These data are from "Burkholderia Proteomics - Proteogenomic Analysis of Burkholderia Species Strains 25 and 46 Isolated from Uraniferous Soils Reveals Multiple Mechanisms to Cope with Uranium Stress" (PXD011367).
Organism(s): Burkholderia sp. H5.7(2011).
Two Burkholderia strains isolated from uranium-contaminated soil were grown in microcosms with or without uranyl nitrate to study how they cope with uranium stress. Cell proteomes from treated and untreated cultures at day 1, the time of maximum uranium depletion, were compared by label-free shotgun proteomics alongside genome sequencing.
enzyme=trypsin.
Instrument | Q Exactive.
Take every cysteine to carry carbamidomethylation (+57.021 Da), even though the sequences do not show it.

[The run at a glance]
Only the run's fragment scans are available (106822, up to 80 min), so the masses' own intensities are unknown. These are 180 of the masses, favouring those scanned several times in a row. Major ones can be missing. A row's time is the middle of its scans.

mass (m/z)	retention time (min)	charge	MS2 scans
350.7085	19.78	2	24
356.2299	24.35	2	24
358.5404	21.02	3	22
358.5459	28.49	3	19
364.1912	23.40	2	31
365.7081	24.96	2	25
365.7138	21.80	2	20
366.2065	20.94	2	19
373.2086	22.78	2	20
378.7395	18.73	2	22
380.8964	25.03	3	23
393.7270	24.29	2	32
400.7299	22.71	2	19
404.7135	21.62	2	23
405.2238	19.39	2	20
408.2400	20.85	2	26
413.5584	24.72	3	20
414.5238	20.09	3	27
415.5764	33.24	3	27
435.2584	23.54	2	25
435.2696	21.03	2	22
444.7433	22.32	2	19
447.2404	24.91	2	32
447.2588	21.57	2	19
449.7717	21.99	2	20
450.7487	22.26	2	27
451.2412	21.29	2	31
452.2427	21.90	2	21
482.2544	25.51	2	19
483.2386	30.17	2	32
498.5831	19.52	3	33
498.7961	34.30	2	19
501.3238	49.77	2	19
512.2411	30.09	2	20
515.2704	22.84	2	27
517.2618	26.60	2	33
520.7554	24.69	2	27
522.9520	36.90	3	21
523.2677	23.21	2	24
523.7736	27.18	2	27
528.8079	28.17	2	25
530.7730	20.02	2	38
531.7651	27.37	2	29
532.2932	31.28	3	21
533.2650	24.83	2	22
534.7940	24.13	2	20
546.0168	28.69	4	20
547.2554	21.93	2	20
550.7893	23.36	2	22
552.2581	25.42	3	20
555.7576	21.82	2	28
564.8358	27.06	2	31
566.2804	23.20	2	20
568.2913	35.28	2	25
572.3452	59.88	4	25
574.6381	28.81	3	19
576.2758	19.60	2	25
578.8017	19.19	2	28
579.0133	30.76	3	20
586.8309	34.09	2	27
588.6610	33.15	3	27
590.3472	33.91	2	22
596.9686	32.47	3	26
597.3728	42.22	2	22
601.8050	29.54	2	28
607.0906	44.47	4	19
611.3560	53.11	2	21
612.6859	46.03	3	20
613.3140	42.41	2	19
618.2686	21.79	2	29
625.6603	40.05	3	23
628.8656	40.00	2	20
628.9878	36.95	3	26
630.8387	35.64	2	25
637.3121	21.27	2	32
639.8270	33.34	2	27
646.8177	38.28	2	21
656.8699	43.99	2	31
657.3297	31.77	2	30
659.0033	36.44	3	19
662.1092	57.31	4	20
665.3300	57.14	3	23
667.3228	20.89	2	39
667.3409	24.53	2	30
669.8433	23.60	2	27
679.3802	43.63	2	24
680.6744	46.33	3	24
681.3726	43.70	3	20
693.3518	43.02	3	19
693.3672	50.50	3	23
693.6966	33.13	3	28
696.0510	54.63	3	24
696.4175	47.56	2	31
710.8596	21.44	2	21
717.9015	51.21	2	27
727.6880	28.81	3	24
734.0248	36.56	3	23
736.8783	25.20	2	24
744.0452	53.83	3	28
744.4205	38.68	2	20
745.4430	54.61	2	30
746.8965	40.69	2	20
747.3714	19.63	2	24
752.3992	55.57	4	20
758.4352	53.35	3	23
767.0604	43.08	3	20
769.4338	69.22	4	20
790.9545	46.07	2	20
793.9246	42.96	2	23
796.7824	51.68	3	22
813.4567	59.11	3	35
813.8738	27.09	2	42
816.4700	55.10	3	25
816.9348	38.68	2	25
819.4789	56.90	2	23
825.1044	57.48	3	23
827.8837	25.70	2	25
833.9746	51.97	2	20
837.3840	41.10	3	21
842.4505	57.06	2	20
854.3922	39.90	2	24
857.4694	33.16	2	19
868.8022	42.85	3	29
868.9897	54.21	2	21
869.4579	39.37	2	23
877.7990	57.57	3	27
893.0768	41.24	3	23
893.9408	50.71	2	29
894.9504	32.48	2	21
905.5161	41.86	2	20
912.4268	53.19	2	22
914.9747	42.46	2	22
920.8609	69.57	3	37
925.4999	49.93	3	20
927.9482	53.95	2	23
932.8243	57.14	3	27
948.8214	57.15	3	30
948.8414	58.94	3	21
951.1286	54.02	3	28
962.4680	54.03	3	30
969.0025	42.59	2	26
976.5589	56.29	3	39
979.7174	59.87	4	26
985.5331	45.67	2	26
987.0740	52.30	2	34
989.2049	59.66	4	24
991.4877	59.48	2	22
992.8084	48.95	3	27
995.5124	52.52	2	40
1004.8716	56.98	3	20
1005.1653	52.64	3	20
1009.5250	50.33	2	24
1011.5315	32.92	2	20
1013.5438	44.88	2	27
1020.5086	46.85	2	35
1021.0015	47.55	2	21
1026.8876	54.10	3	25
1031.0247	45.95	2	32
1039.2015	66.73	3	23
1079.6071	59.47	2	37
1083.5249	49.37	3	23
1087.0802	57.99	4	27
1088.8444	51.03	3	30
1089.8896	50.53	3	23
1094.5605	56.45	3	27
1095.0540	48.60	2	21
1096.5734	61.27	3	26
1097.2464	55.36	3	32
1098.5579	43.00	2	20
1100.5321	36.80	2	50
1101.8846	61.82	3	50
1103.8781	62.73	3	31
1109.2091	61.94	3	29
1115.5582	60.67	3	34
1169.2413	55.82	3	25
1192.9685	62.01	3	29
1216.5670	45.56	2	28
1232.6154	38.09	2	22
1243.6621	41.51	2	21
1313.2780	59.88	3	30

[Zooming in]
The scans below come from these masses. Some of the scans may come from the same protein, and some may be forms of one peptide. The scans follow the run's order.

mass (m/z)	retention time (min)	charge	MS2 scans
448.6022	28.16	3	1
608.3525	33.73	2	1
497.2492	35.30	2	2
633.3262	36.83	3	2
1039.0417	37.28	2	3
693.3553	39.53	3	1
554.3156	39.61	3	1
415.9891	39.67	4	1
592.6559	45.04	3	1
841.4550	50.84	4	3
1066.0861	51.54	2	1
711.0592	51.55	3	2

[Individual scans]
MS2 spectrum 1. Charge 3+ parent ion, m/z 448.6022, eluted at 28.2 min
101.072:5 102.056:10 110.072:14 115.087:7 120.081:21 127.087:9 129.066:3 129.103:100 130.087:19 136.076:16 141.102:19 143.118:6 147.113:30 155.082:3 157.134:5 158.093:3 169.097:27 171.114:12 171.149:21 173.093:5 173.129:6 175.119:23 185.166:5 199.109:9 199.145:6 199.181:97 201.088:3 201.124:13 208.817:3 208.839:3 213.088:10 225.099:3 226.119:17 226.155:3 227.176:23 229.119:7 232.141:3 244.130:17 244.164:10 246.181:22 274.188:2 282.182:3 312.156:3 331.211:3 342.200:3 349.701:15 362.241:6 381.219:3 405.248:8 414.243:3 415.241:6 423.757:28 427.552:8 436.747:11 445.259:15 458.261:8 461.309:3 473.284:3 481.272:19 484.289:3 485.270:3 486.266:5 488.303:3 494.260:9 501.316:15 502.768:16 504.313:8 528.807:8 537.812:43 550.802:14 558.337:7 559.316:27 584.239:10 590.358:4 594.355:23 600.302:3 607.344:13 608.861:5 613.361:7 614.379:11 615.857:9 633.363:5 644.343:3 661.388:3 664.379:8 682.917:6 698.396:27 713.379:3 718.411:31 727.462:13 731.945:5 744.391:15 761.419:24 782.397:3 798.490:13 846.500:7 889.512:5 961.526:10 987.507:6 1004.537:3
Best match: LLIDK[Carbamyl]GAEVSKK - 0.75; or LLIDKGAEVSK[Carbamyl]K - 0.05
Same sequence; the site is what is uncertain.
Interpreted peaks for the leading candidate:
- 102.056: imm E
- 129.103: y1-H2O
- 130.087: y1-NH3
- 147.113: y1
- 199.181: a2
- 227.176: b2
- 342.200: internal LID
- 362.241: y3
- 436.747: y8-NH3(2+)
- 445.259: y8(2+)
- 461.309: y4
- 494.260: y9-NH3(2+)
- 550.802: y10-NH3(2+)
- 559.316: y10(2+)
- 607.344: y11-NH3(2+)
- 615.857: y11(2+)
- 661.388: y6
- 718.411: y7
- 889.512: y8
- 987.507: y9-NH3
- 1004.537: y9

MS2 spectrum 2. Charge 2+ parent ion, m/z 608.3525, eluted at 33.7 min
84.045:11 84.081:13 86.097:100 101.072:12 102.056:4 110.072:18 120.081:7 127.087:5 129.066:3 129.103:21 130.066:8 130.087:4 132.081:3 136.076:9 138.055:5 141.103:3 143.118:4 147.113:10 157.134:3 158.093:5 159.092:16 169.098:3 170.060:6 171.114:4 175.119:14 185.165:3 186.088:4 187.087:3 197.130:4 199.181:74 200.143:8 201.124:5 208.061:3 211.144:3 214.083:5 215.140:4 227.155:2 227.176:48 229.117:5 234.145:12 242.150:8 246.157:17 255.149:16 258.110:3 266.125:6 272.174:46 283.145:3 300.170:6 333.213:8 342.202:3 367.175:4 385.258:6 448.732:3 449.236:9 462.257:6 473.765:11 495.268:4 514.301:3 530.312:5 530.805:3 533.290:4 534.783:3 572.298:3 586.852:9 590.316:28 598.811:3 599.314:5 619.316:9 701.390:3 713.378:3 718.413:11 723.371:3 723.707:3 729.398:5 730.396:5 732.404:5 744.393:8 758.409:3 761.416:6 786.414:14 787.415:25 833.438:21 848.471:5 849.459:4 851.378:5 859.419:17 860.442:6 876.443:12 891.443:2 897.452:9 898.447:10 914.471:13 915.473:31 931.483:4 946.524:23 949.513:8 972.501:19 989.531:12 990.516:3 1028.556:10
Best match: LLIDK[Carbamyl]GAEVSK - 0.90
Interpreted peaks:
- 84.045: imm E-H2O
- 84.081: imm K-NH3
- 86.097: imm L/I
- 102.056: imm E
- 129.103: y1-H2O
- 130.087: y1-NH3
- 147.113: y1
- 199.181: a2
- 227.176: b2
- 234.145: y2
- 258.110: internal GAE
- 333.213: y3
- 342.202: internal LID
- 462.257: y4
- 495.268: y9(2+)
- 533.290: y5
- 590.316: y6
- 744.393: y7-NH3
- 761.416: y7
- 859.419: y8-NH3
- 876.443: y8
- 972.501: y9-NH3
- 989.531: y9

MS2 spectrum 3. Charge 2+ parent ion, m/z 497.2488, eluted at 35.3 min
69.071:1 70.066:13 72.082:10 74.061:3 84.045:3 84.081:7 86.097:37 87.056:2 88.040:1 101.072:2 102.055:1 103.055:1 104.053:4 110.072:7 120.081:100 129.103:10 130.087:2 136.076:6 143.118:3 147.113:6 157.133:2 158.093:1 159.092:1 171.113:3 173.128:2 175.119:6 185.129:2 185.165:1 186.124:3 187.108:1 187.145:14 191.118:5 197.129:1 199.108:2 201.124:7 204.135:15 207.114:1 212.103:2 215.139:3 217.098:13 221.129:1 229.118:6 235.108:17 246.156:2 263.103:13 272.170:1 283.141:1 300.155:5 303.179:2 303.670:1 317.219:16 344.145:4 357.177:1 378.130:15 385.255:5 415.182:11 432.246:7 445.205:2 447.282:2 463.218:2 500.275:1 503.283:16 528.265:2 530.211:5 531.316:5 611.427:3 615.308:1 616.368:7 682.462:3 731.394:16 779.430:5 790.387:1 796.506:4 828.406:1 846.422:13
Best match: FDDIADIGK - 0.99
Interpreted peaks:
- 84.081: imm K-NH3
- 86.097: imm L/I
- 88.040: imm D
- 120.081: imm F
- 129.103: y1-H2O
- 130.087: y1-NH3
- 143.118: internal IG-CO
- 147.113: y1
- 157.133: internal IA-CO
- 171.113: internal IG
- 185.129: internal IA
- 186.124: y2-H2O
- 187.108: y2-NH3
- 201.124: internal DI-CO
- 204.135: y2
- 229.118: internal DI
- 235.108: a2
- 263.103: b2
- 300.155: internal DIA
- 317.219: y3
- 344.145: internal DDI
- 357.177: internal ADIG
- 378.130: b3
- 415.182: internal DDIA
- 432.246: y4
- 503.283: y5
- 616.368: y6
- 731.394: y7
- 828.406: y8-H2O
- 846.422: y8

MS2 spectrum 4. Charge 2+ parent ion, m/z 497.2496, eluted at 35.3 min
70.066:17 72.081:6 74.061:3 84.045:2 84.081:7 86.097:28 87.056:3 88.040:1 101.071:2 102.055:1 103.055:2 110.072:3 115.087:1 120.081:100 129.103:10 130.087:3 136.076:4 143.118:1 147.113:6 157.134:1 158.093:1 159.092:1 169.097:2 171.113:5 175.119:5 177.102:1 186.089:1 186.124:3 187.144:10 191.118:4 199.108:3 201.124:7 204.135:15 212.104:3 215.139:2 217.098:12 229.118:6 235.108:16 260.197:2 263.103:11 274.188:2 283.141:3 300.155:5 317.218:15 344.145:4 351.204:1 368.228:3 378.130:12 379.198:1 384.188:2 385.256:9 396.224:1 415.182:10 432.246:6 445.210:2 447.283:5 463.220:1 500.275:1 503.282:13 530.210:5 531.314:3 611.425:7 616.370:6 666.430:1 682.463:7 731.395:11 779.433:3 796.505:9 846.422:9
The same precursor as scan 3 and at about the same time. Recurring here: scan 3's y1, y2, y3, y4, y5, y6, y7 and y8.
Best match: FDDIADIGK - 0.99
Interpreted peaks:
- 84.081: imm K-NH3
- 86.097: imm L/I
- 88.040: imm D
- 120.081: imm F
- 129.103: y1-H2O
- 130.087: y1-NH3
- 143.118: internal IG-CO
- 147.113: y1
- 171.113: internal IG
- 186.124: y2-H2O
- 201.124: internal DI-CO
- 204.135: y2
- 229.118: internal DI
- 235.108: a2
- 263.103: b2
- 300.155: internal DIA
- 317.218: y3
- 344.145: internal DDI
- 378.130: b3
- 415.182: internal DDIA
- 432.246: y4
- 503.282: y5
- 616.370: y6
- 731.395: y7
- 846.422: y8

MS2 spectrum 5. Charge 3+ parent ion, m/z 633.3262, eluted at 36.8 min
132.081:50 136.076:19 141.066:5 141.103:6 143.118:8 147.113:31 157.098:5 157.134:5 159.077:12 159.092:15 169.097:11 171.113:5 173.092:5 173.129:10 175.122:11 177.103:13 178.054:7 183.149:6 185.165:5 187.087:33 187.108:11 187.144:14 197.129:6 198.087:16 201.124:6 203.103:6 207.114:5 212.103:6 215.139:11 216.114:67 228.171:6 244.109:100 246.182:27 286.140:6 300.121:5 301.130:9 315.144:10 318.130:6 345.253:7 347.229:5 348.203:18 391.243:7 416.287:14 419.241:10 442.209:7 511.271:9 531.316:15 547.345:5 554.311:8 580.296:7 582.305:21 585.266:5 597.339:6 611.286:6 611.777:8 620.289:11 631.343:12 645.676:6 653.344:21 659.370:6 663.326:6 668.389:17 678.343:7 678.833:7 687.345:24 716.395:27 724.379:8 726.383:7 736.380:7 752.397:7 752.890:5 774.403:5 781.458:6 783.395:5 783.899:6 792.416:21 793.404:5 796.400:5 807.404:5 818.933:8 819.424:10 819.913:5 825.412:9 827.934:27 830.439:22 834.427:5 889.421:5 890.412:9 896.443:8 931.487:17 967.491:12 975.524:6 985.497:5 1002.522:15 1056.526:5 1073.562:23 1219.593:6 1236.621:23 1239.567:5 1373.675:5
Best match: GWAPLHYAATNGQDAVVK - 0.99
Interpreted peaks:
- 136.076: imm Y
- 141.103: internal AP-CO
- 143.118: internal AV-CO
- 147.113: y1
- 159.092: imm W
- 169.097: internal AP
- 171.113: internal AV
- 173.092: internal AT
- 173.129: y3(2+)
- 216.114: a2
- 228.171: y2-H2O
- 244.109: b2
- 246.182: y2
- 286.140: internal DAV
- 301.130: internal HY
- 315.144: b3
- 345.253: y3
- 348.203: internal PLH
- 416.287: y4
- 419.241: internal APLH
- 511.271: internal PLHY
- 531.316: y5
- 582.305: internal PLHYA
- 653.344: internal PLHYAA
- 659.370: y6
- 678.343: y13-H2O(2+)
- 678.833: y13-NH3(2+)
- 687.345: y13(2+)
- 716.395: y7
- 783.899: y15-NH3(2+)
- 792.416: y15(2+)
- 818.933: y16-H2O(2+)
- 819.424: y16-NH3(2+)
- 825.412: b7
- 827.934: y16(2+)
- 830.439: y8
- 896.443: b8
- 931.487: y9
- 985.497: y10-NH3
- 1002.522: y10
- 1056.526: y11-NH3
- 1073.562: y11
- 1219.593: y12-NH3
- 1236.621: y12
- 1373.675: y13

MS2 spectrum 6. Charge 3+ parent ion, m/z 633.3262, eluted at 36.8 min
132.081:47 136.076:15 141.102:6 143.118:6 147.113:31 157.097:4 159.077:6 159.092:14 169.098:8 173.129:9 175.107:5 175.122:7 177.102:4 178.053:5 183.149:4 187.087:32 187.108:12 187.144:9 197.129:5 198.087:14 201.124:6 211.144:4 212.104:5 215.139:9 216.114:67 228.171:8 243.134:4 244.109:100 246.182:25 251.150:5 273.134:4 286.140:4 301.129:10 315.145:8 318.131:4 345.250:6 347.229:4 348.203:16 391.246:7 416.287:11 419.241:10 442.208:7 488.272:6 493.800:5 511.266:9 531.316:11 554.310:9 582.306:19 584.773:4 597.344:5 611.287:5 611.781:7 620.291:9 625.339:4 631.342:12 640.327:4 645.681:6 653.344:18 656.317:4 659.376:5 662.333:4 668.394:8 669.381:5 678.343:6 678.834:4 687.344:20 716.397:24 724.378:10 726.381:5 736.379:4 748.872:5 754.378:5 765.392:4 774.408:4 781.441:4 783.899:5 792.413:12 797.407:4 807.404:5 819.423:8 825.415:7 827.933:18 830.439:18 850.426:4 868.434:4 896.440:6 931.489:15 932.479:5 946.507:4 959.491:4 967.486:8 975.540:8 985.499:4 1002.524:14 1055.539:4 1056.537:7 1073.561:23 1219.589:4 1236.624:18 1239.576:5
The same precursor as scan 5 and at about the same time. The peaks in common include that scan's y8, y9, y10, y11, y12, y13(2+), y15(2+) and y16(2+).
Best match: GWAPLHYAATNGQDAVVK - 0.99
Interpreted peaks:
- 136.076: imm Y
- 141.102: internal AP-CO
- 147.113: y1
- 159.092: imm W
- 169.098: internal AP
- 173.129: y3(2+)
- 183.149: internal PL-CO
- 211.144: internal PL
- 216.114: a2
- 228.171: y2-H2O
- 244.109: b2
- 246.182: y2
- 251.150: internal LH
- 273.134: internal HY-CO
- 286.140: internal DAV
- 301.129: internal HY
- 315.145: b3
- 345.250: y3
- 348.203: internal PLH
- 416.287: y4
- 419.241: internal APLH
- 511.266: internal PLHY
- 531.316: y5
- 582.306: internal PLHYA
- 611.781: b12-NH3(2+)
- 653.344: internal PLHYAA
- 659.376: y6
- 678.343: y13-H2O(2+)
- 678.834: y13-NH3(2+)
- 687.344: y13(2+)
- 716.397: y7
- 783.899: y15-NH3(2+)
- 792.413: y15(2+)
- 797.407: a7
- 807.404: b7-H2O
- 819.423: y16-NH3(2+)
- 825.415: b7
- 827.933: y16(2+)
- 830.439: y8
- 896.440: b8
- 931.489: y9
- 967.486: b9
- 985.499: y10-NH3
- 1002.524: y10
- 1055.539: y11-H2O
- 1056.537: y11-NH3
- 1073.561: y11
- 1219.589: y12-NH3
- 1236.624: y12

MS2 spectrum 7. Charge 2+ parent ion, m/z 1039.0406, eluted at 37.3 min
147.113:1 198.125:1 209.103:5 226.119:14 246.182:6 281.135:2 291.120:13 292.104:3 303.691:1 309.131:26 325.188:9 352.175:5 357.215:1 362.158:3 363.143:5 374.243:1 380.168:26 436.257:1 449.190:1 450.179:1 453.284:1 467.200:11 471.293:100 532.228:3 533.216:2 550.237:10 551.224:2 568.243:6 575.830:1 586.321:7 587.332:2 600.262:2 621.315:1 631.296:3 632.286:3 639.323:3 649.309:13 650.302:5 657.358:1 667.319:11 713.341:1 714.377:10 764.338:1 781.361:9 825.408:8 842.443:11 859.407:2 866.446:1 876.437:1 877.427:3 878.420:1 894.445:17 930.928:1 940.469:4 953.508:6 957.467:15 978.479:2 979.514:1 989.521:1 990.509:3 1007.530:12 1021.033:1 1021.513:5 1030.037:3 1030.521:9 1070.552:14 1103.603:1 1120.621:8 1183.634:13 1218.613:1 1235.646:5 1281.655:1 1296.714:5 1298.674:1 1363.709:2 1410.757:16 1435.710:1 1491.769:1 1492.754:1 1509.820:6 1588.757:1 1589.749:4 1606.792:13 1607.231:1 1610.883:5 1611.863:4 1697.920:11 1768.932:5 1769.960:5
Best match: GNHASTVNLLLDQGADPQVK - 0.99
Interpreted peaks:
- 147.113: y1
- 198.125: internal PQ-CO
- 209.103: internal HA
- 226.119: internal PQ
- 246.182: y2
- 281.135: a3
- 291.120: b3-H2O
- 292.104: b3-NH3
- 309.131: b3
- 325.188: internal PQV
- 352.175: a4
- 357.215: y3-NH3
- 362.158: b4-H2O
- 363.143: b4-NH3
- 374.243: y3
- 380.168: b4
- 449.190: b5-H2O
- 450.179: b5-NH3
- 453.284: y4-H2O
- 467.200: b5
- 471.293: y4
- 550.237: b6-H2O
- 551.224: b6-NH3
- 568.243: b6
- 586.321: y5
- 639.323: a7
- 649.309: b7-H2O
- 657.358: y6
- 667.319: b7
- 714.377: y7
- 764.338: b8-NH3
- 781.361: b8
- 825.408: y8-NH3
- 842.443: y8
- 866.446: a9
- 876.437: b9-H2O
- 877.427: b9-NH3
- 894.445: b9
- 953.508: y18(2+)
- 957.467: y9
- 989.521: b10-H2O
- 990.509: b10-NH3
- 1007.530: b10
- 1030.037: precursor-H2O(2+)
- 1030.521: precursor-NH3(2+)
- 1070.552: y10
- 1103.603: b11-NH3
- 1120.621: b11
- 1183.634: y11
- 1218.613: b12-NH3
- 1235.646: b12
- 1296.714: y12
- 1363.709: b13
- 1410.757: y13
- 1491.769: b15
- 1509.820: y14
- 1588.757: b16-H2O
- 1589.749: b16-NH3
- 1606.792: b16
- 1610.883: y15
- 1697.920: y16
- 1768.932: y17

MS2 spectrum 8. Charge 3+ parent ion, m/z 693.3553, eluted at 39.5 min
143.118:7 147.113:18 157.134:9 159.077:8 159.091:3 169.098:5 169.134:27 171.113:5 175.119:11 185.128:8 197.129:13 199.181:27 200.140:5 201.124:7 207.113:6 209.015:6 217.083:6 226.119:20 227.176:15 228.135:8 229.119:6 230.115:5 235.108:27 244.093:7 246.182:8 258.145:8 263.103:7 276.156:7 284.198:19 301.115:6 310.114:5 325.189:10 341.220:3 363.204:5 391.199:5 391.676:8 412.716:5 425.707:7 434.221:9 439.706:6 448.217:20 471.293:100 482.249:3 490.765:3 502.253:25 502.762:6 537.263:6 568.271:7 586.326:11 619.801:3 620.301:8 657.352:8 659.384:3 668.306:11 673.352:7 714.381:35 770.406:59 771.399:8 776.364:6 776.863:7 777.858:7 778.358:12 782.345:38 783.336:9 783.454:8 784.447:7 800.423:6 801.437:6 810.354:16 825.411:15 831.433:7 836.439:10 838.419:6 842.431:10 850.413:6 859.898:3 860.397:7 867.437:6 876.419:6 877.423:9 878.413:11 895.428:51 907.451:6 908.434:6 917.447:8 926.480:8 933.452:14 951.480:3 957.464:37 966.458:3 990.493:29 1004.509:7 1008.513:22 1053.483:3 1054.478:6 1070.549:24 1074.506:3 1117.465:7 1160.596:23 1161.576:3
Relative to scan 7, this peptide measures about 0.98 Da heavier. The peaks in common include scan 7's y2, y4, y5, y6, y7, y8, y9 and y10. Shifted by that mass: scan 7's b3 to 310.114, b7 to 668.306, b8 to 782.345, b9 to 895.428, b10 to 1008.513.
Best match: GN[Deamidated]HASTVNLLLDQGADPQVK - 0.95
Interpreted peaks:
- 147.113: y1
- 159.077: internal AS
- 199.181: internal LL-CO
- 200.140: internal NL-CO
- 201.124: internal TV
- 226.119: internal PQ
- 227.176: internal LL
- 228.135: internal NL
- 229.119: internal LD
- 244.093: internal DQ
- 246.182: y2
- 301.115: internal DQG
- 310.114: b3
- 325.189: internal PQV
- 341.220: internal NLL
- 391.676: b8(2+)
- 412.716: y8-H2O(2+)
- 439.706: b9-NH3(2+)
- 448.217: b9(2+)
- 471.293: y4
- 586.326: y5
- 657.352: y6
- 668.306: b7
- 714.381: y7
- 782.345: b8
- 825.411: y8-NH3
- 842.431: y8
- 867.437: a9
- 877.423: b9-H2O
- 895.428: b9
- 908.434: b18-NH3(2+)
- 957.464: y9
- 990.493: b10-H2O
- 1008.513: b10
- 1070.549: y10

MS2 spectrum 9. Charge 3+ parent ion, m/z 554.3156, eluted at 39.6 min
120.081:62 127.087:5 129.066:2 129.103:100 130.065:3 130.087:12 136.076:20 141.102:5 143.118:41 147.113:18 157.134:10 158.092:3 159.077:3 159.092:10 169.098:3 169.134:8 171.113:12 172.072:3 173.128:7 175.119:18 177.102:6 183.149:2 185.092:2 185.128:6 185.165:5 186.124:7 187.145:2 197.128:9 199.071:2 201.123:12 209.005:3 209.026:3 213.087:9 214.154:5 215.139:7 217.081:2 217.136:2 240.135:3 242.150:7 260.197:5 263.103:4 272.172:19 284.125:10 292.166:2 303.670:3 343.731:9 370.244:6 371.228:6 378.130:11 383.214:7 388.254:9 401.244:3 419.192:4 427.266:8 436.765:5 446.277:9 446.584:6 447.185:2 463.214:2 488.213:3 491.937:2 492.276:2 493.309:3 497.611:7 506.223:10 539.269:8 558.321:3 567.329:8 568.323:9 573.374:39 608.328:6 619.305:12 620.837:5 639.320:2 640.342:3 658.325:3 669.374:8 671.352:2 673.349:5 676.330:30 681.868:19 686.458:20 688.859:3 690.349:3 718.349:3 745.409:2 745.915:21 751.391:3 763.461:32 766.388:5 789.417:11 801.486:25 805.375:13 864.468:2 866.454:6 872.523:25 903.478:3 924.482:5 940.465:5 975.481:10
Best match: AVKFDDIADIGKQLK - 0.99
Interpreted peaks:
- 120.081: imm F
- 129.103: y1-H2O
- 130.087: y1-NH3
- 141.102: b3-H2O(2+)
- 143.118: a2
- 147.113: y1
- 157.134: internal IA-CO
- 171.113: b2
- 185.128: internal IA
- 186.124: internal GK
- 214.154: internal QL-CO
- 242.150: internal QL
- 260.197: y2
- 263.103: internal FD
- 343.731: y6(2+)
- 370.244: y3-H2O
- 371.228: y3-NH3
- 378.130: internal FDD
- 388.254: y3
- 401.244: y7(2+)
- 427.266: internal IGKQ
- 436.765: y8(2+)
- 446.277: b4
- 493.309: y9(2+)
- 497.611: y13(3+)
- 506.223: internal KFDD
- 573.374: y5
- 608.328: y11(2+)
- 658.325: b6-H2O
- 673.349: y12-NH3(2+)
- 676.330: b6
- 681.868: y12(2+)
- 686.458: y6
- 745.915: y13(2+)
- 789.417: b7
- 801.486: y7
- 872.523: y8
- 975.481: b9

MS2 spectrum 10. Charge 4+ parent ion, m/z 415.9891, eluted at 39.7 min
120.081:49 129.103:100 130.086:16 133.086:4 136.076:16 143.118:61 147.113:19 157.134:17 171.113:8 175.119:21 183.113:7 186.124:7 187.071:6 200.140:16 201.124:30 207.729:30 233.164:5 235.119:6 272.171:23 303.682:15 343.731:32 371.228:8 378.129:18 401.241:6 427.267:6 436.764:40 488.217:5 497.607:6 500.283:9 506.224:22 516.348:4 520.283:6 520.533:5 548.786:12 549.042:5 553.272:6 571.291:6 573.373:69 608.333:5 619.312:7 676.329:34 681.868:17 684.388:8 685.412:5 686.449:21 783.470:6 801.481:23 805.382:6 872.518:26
The same neutral mass as scan 9, at another charge and at about the same time. Recurring here: that scan's y6(2+), y7, y7(2+), y8, y8(2+), y11(2+), y12(2+) and y13(3+).
Best match: AVKFDDIADIGKQLK - 0.99
Interpreted peaks:
- 120.081: imm F
- 129.103: y1-H2O
- 130.086: y1-NH3
- 143.118: a2
- 147.113: y1
- 171.113: b2
- 186.124: internal GK
- 187.071: internal AD
- 343.731: y6(2+)
- 371.228: y3-NH3
- 378.129: internal FDD
- 401.241: y7(2+)
- 427.267: internal IGKQ
- 436.764: y8(2+)
- 497.607: y13(3+)
- 506.224: internal KFDD
- 516.348: y4
- 573.373: y5
- 608.333: y11(2+)
- 676.329: b6
- 681.868: y12(2+)
- 686.449: y6
- 783.470: y7-H2O
- 801.481: y7
- 872.518: y8

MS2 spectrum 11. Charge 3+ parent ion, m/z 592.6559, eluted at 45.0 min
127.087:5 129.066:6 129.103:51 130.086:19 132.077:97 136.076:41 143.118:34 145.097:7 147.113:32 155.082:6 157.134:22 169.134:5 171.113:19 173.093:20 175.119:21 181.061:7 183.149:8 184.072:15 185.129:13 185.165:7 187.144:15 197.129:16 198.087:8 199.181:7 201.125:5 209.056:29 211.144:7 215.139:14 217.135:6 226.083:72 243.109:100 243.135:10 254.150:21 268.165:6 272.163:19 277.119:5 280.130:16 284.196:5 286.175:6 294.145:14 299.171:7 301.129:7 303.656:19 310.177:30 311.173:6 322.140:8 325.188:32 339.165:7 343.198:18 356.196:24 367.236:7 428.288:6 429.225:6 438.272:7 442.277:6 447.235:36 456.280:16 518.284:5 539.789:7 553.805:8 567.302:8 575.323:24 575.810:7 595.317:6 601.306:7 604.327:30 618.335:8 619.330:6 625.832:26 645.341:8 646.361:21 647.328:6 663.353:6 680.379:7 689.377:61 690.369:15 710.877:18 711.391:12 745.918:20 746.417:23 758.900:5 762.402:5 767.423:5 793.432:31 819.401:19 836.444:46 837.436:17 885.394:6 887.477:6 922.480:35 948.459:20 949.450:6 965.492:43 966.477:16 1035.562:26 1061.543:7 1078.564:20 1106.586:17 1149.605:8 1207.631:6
Best match: no reliable match

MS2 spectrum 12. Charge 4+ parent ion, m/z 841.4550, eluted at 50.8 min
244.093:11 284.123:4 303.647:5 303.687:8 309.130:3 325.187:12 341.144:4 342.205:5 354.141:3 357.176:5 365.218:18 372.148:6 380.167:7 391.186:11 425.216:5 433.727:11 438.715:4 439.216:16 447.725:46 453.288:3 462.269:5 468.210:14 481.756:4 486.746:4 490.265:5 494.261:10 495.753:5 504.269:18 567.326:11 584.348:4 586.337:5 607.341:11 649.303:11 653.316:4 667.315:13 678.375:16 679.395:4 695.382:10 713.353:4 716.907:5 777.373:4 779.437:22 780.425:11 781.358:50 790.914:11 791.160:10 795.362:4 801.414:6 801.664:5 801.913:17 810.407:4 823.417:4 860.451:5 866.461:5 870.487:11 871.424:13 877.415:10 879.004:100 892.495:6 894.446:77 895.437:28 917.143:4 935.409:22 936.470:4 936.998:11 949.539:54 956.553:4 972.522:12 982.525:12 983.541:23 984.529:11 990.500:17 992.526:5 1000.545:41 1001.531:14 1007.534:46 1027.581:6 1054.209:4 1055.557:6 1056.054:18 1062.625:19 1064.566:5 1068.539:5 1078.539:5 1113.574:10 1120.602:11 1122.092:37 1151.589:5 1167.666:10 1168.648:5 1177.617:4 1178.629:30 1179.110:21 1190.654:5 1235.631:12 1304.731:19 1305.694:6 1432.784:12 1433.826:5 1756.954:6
Compared with scan 7, this peptide measures about 1285.72 Da heavier. The peaks in common include scan 7's b3, b4, b7, b8, b9, b10, b11 and b12.
Best match: GNHASTVNLLLDQGADPQVKNQLGITALEFAK - 0.99
Interpreted peaks:
- 244.093: internal DQ
- 284.123: internal ADP
- 309.130: b3
- 325.187: internal PQV
- 341.144: internal DPQ
- 342.205: internal LLD
- 357.176: internal LDQ
- 365.218: y3
- 380.167: b4
- 391.186: b8(2+)
- 438.715: b9-H2O(2+)
- 439.216: b9-NH3(2+)
- 447.725: b9(2+)
- 494.261: y4
- 495.753: b10-NH3(2+)
- 504.269: b10(2+)
- 567.326: internal PQVKN
- 586.337: y16(3+)
- 607.341: y5
- 649.303: b7-H2O
- 667.315: b7
- 678.375: y6
- 695.382: internal PQVKNQ
- 716.907: y13(2+)
- 779.437: y7
- 781.358: b8
- 870.487: y16-NH3(2+)
- 877.415: b9-NH3
- 879.004: y16(2+)
- 894.446: b9
- 949.539: y9
- 990.500: b10-NH3
- 1000.545: y19(2+)
- 1007.534: b10
- 1055.557: y20-H2O(2+)
- 1056.054: y20-NH3(2+)
- 1062.625: y10
- 1064.566: y20(2+)
- 1078.539: b21-NH3(2+)
- 1113.574: y21-NH3(2+)
- 1120.602: b11
- 1122.092: y21(2+)
- 1178.629: y22(2+)
- 1190.654: y11
- 1235.631: b12
- 1304.731: y12

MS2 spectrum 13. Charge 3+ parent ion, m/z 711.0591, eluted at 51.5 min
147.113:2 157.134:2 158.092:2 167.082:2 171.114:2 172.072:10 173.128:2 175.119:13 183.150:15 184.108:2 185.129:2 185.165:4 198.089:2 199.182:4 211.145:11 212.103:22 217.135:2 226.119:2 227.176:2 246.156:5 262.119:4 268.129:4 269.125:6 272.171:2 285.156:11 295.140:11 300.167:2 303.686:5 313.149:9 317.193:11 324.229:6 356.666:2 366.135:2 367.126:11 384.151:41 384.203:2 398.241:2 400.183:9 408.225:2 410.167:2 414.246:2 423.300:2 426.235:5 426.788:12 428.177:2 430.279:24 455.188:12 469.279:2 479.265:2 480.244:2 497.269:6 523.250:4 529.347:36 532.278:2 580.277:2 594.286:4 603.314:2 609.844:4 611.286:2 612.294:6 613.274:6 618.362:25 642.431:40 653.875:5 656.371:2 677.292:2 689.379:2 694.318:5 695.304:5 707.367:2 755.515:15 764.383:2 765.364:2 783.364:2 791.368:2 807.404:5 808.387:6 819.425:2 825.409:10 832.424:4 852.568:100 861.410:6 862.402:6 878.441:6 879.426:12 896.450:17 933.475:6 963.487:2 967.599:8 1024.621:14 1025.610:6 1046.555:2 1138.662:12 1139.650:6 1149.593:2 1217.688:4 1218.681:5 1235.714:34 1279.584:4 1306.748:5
Best match: NGLDPNTLAPNGDPLIVIAAR - 0.70; or NGLDPNTLAPNGDPLLVIAAR - 0.30
I/L variants: identical fragment masses.
Interpreted peaks for the leading candidate:
- 157.134: internal LA-CO
- 158.092: y1-NH3
- 171.114: internal GL
- 172.072: b2
- 175.119: y1
- 183.150: internal PL-CO
- 184.108: internal PN-CO
- 185.129: internal LA
- 199.182: internal LI-CO
- 211.145: internal PL
- 212.103: internal PN
- 227.176: internal LI
- 246.156: y2
- 268.129: b3-NH3
- 269.125: internal PNG
- 285.156: b3
- 295.140: internal PNT-H2O
- 300.167: y3-NH3
- 313.149: internal PNT
- 317.193: y3
- 324.229: internal PLI
- 384.151: internal PNGD
- 400.183: b4
- 423.300: internal PLIV
- 426.235: internal PNTL
- 426.788: y8(2+)
- 428.177: internal DPNT
- 430.279: y4
- 497.269: internal PNTLA
- 529.347: y5
- 594.286: internal PNGDPL
- 609.844: y12-NH3(2+)
- 611.286: b6
- 618.362: y12(2+)
- 642.431: y6
- 653.875: y13(2+)
- 694.318: b7-H2O
- 695.304: b7-NH3
- 755.515: y7
- 807.404: b8-H2O
- 808.387: b8-NH3
- 825.409: b8
- 852.568: y8
- 878.441: b9-H2O
- 879.426: b9-NH3
- 896.450: b9
- 967.599: y9
- 1024.621: y10
- 1138.662: y11
- 1218.681: y12-NH3
- 1235.714: y12
- 1279.584: b13
- 1306.748: y13

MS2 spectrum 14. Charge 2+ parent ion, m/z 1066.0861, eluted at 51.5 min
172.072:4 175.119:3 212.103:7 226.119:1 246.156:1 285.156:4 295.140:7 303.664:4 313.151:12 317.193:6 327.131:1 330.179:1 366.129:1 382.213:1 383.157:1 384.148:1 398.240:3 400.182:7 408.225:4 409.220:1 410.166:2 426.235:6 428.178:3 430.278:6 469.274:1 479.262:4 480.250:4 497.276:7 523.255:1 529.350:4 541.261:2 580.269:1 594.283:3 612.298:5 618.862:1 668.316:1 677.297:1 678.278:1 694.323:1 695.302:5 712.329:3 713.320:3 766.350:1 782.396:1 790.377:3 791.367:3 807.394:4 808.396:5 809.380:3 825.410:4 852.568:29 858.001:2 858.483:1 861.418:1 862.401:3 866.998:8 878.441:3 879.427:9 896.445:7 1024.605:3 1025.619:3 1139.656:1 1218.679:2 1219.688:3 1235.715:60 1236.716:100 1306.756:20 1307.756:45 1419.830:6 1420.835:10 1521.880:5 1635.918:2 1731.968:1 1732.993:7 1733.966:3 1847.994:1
Best match: NGLDPNTLAPNGDPLIVIAAR - 0.70; or NGLDPNTLAPNGDPLLVIAAR - 0.30
I/L variants: identical fragment masses.
Interpreted peaks for the leading candidate:
- 172.072: b2
- 175.119: y1
- 212.103: internal PN
- 246.156: y2
- 285.156: b3
- 295.140: internal PNT-H2O
- 313.151: internal PNT
- 317.193: y3
- 327.131: internal DPN
- 383.157: b4-NH3
- 400.182: b4
- 426.235: internal PNTL
- 428.178: internal DPNT
- 430.278: y4
- 497.276: internal PNTLA
- 529.350: y5
- 694.323: b7-H2O
- 695.302: b7-NH3
- 712.329: b7
- 807.394: b8-H2O
- 825.410: b8
- 852.568: y8
- 878.441: b9-H2O
- 879.427: b9-NH3
- 896.445: b9
- 1024.605: y10
- 1218.679: y12-NH3
- 1219.688: y12-NH3 13C
- 1235.715: y12
- 1306.756: y13
- 1419.830: y14
- 1420.835: y14 13C
- 1731.968: y17

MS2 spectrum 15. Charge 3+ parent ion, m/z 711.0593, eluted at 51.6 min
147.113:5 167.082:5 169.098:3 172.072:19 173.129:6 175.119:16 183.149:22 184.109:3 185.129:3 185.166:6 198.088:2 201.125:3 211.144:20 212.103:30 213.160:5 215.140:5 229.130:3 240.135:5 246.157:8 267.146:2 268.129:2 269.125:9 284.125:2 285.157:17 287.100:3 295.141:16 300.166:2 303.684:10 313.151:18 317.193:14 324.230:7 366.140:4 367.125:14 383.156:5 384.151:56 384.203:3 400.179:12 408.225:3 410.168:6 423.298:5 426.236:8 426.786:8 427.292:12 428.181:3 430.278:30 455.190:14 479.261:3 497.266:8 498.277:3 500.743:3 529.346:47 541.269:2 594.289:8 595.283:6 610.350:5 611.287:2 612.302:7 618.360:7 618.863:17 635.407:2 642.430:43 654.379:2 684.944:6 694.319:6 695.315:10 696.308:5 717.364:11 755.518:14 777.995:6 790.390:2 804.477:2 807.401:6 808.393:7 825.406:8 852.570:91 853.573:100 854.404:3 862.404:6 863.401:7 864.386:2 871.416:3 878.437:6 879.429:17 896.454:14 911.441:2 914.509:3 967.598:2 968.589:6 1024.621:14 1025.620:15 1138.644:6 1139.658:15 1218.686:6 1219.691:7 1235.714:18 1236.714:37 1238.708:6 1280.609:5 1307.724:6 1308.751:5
Best match: NGLDPNTLAPNGDPLIVIAAR - 0.70; or NGLDPNTLAPNGDPLLVIAAR - 0.30
I/L variants: identical fragment masses.
Interpreted peaks for the leading candidate:
- 169.098: internal AP
- 172.072: b2
- 175.119: y1
- 183.149: internal PL-CO
- 184.109: internal PN-CO
- 185.129: internal LA
- 185.166: internal IV-CO
- 211.144: internal PL
- 212.103: internal PN
- 213.160: internal IV
- 215.140: internal TL
- 229.130: y2-NH3
- 246.157: y2
- 267.146: b3-H2O
- 268.129: b3-NH3
- 269.125: internal PNG
- 285.157: b3
- 287.100: internal NGD
- 295.141: internal PNT-H2O
- 300.166: y3-NH3
- 313.151: internal PNT
- 317.193: y3
- 324.230: internal PLI
- 383.156: b4-NH3
- 384.151: internal PNGD
- 400.179: b4
- 423.298: internal PLIV
- 426.236: internal PNTL
- 426.786: y8(2+)
- 428.181: internal DPNT
- 430.278: y4
- 529.346: y5
- 594.289: internal PNGDPL
- 611.287: b6
- 618.360: y12(2+)
- 642.430: y6
- 694.319: b7-H2O
- 755.518: y7
- 807.401: b8-H2O
- 808.393: b8-NH3
- 825.406: b8
- 852.570: y8
- 853.573: y8 13C
- 878.437: b9-H2O
- 879.429: b9-NH3
- 896.454: b9
- 967.598: y9
- 1024.621: y10
- 1025.620: y10 13C
- 1218.686: y12-NH3
- 1219.691: y12-NH3 13C
- 1235.714: y12

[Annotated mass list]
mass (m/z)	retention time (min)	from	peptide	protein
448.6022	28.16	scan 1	LLIDK[Carbamyl]GAEVSKK (uncertain)	Ankyrin repeat domain-containing protein (A0AA40RCJ0), if the peptide is right
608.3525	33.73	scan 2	LLIDK[Carbamyl]GAEVSK	Ankyrin repeat domain-containing protein (A0AA40RCJ0)
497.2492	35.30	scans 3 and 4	FDDIADIGK	Ankyrin repeat domain-containing protein (A0AA40RCJ0)
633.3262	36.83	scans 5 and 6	GWAPLHYAATNGQDAVVK	Ankyrin repeat domain-containing protein (A0AA40RCJ0)
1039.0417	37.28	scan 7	GNHASTVNLLLDQGADPQVK	Ankyrin repeat domain-containing protein (A0AA40RCJ0)
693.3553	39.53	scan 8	GN[Deamidated]HASTVNLLLDQGADPQVK	Ankyrin repeat domain-containing protein (A0AA40RCJ0)
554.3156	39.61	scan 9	AVKFDDIADIGKQLK	Ankyrin repeat domain-containing protein (A0AA40RCJ0)
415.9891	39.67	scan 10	AVKFDDIADIGKQLK	Ankyrin repeat domain-containing protein (A0AA40RCJ0)
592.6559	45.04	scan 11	not assigned	-
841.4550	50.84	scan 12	GNHASTVNLLLDQGADPQVKNQLGITALEFAK	Ankyrin repeat domain-containing protein (A0AA40RCJ0)
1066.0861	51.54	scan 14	NGLDPNTLAPNGDPLIVIAAR (I or L uncertain)	Ankyrin repeat domain-containing protein (A0AA40RCJ0)
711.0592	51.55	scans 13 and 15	NGLDPNTLAPNGDPLIVIAAR (I or L uncertain)	Ankyrin repeat domain-containing protein (A0AA40RCJ0)

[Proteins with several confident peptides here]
- Scans 2, 3, 4, 5, 6, 7, 8, 9, 10, 12, 13, 14 and 15: 7 peptides of Ankyrin repeat domain-containing protein (WK57_09365, A0AA40RCJ0, Burkholderia ubonensis). These scans cover residues 39-74, 117-127, 129-146 and 172-203 of its 234 residues. Scan 1 may belong here too.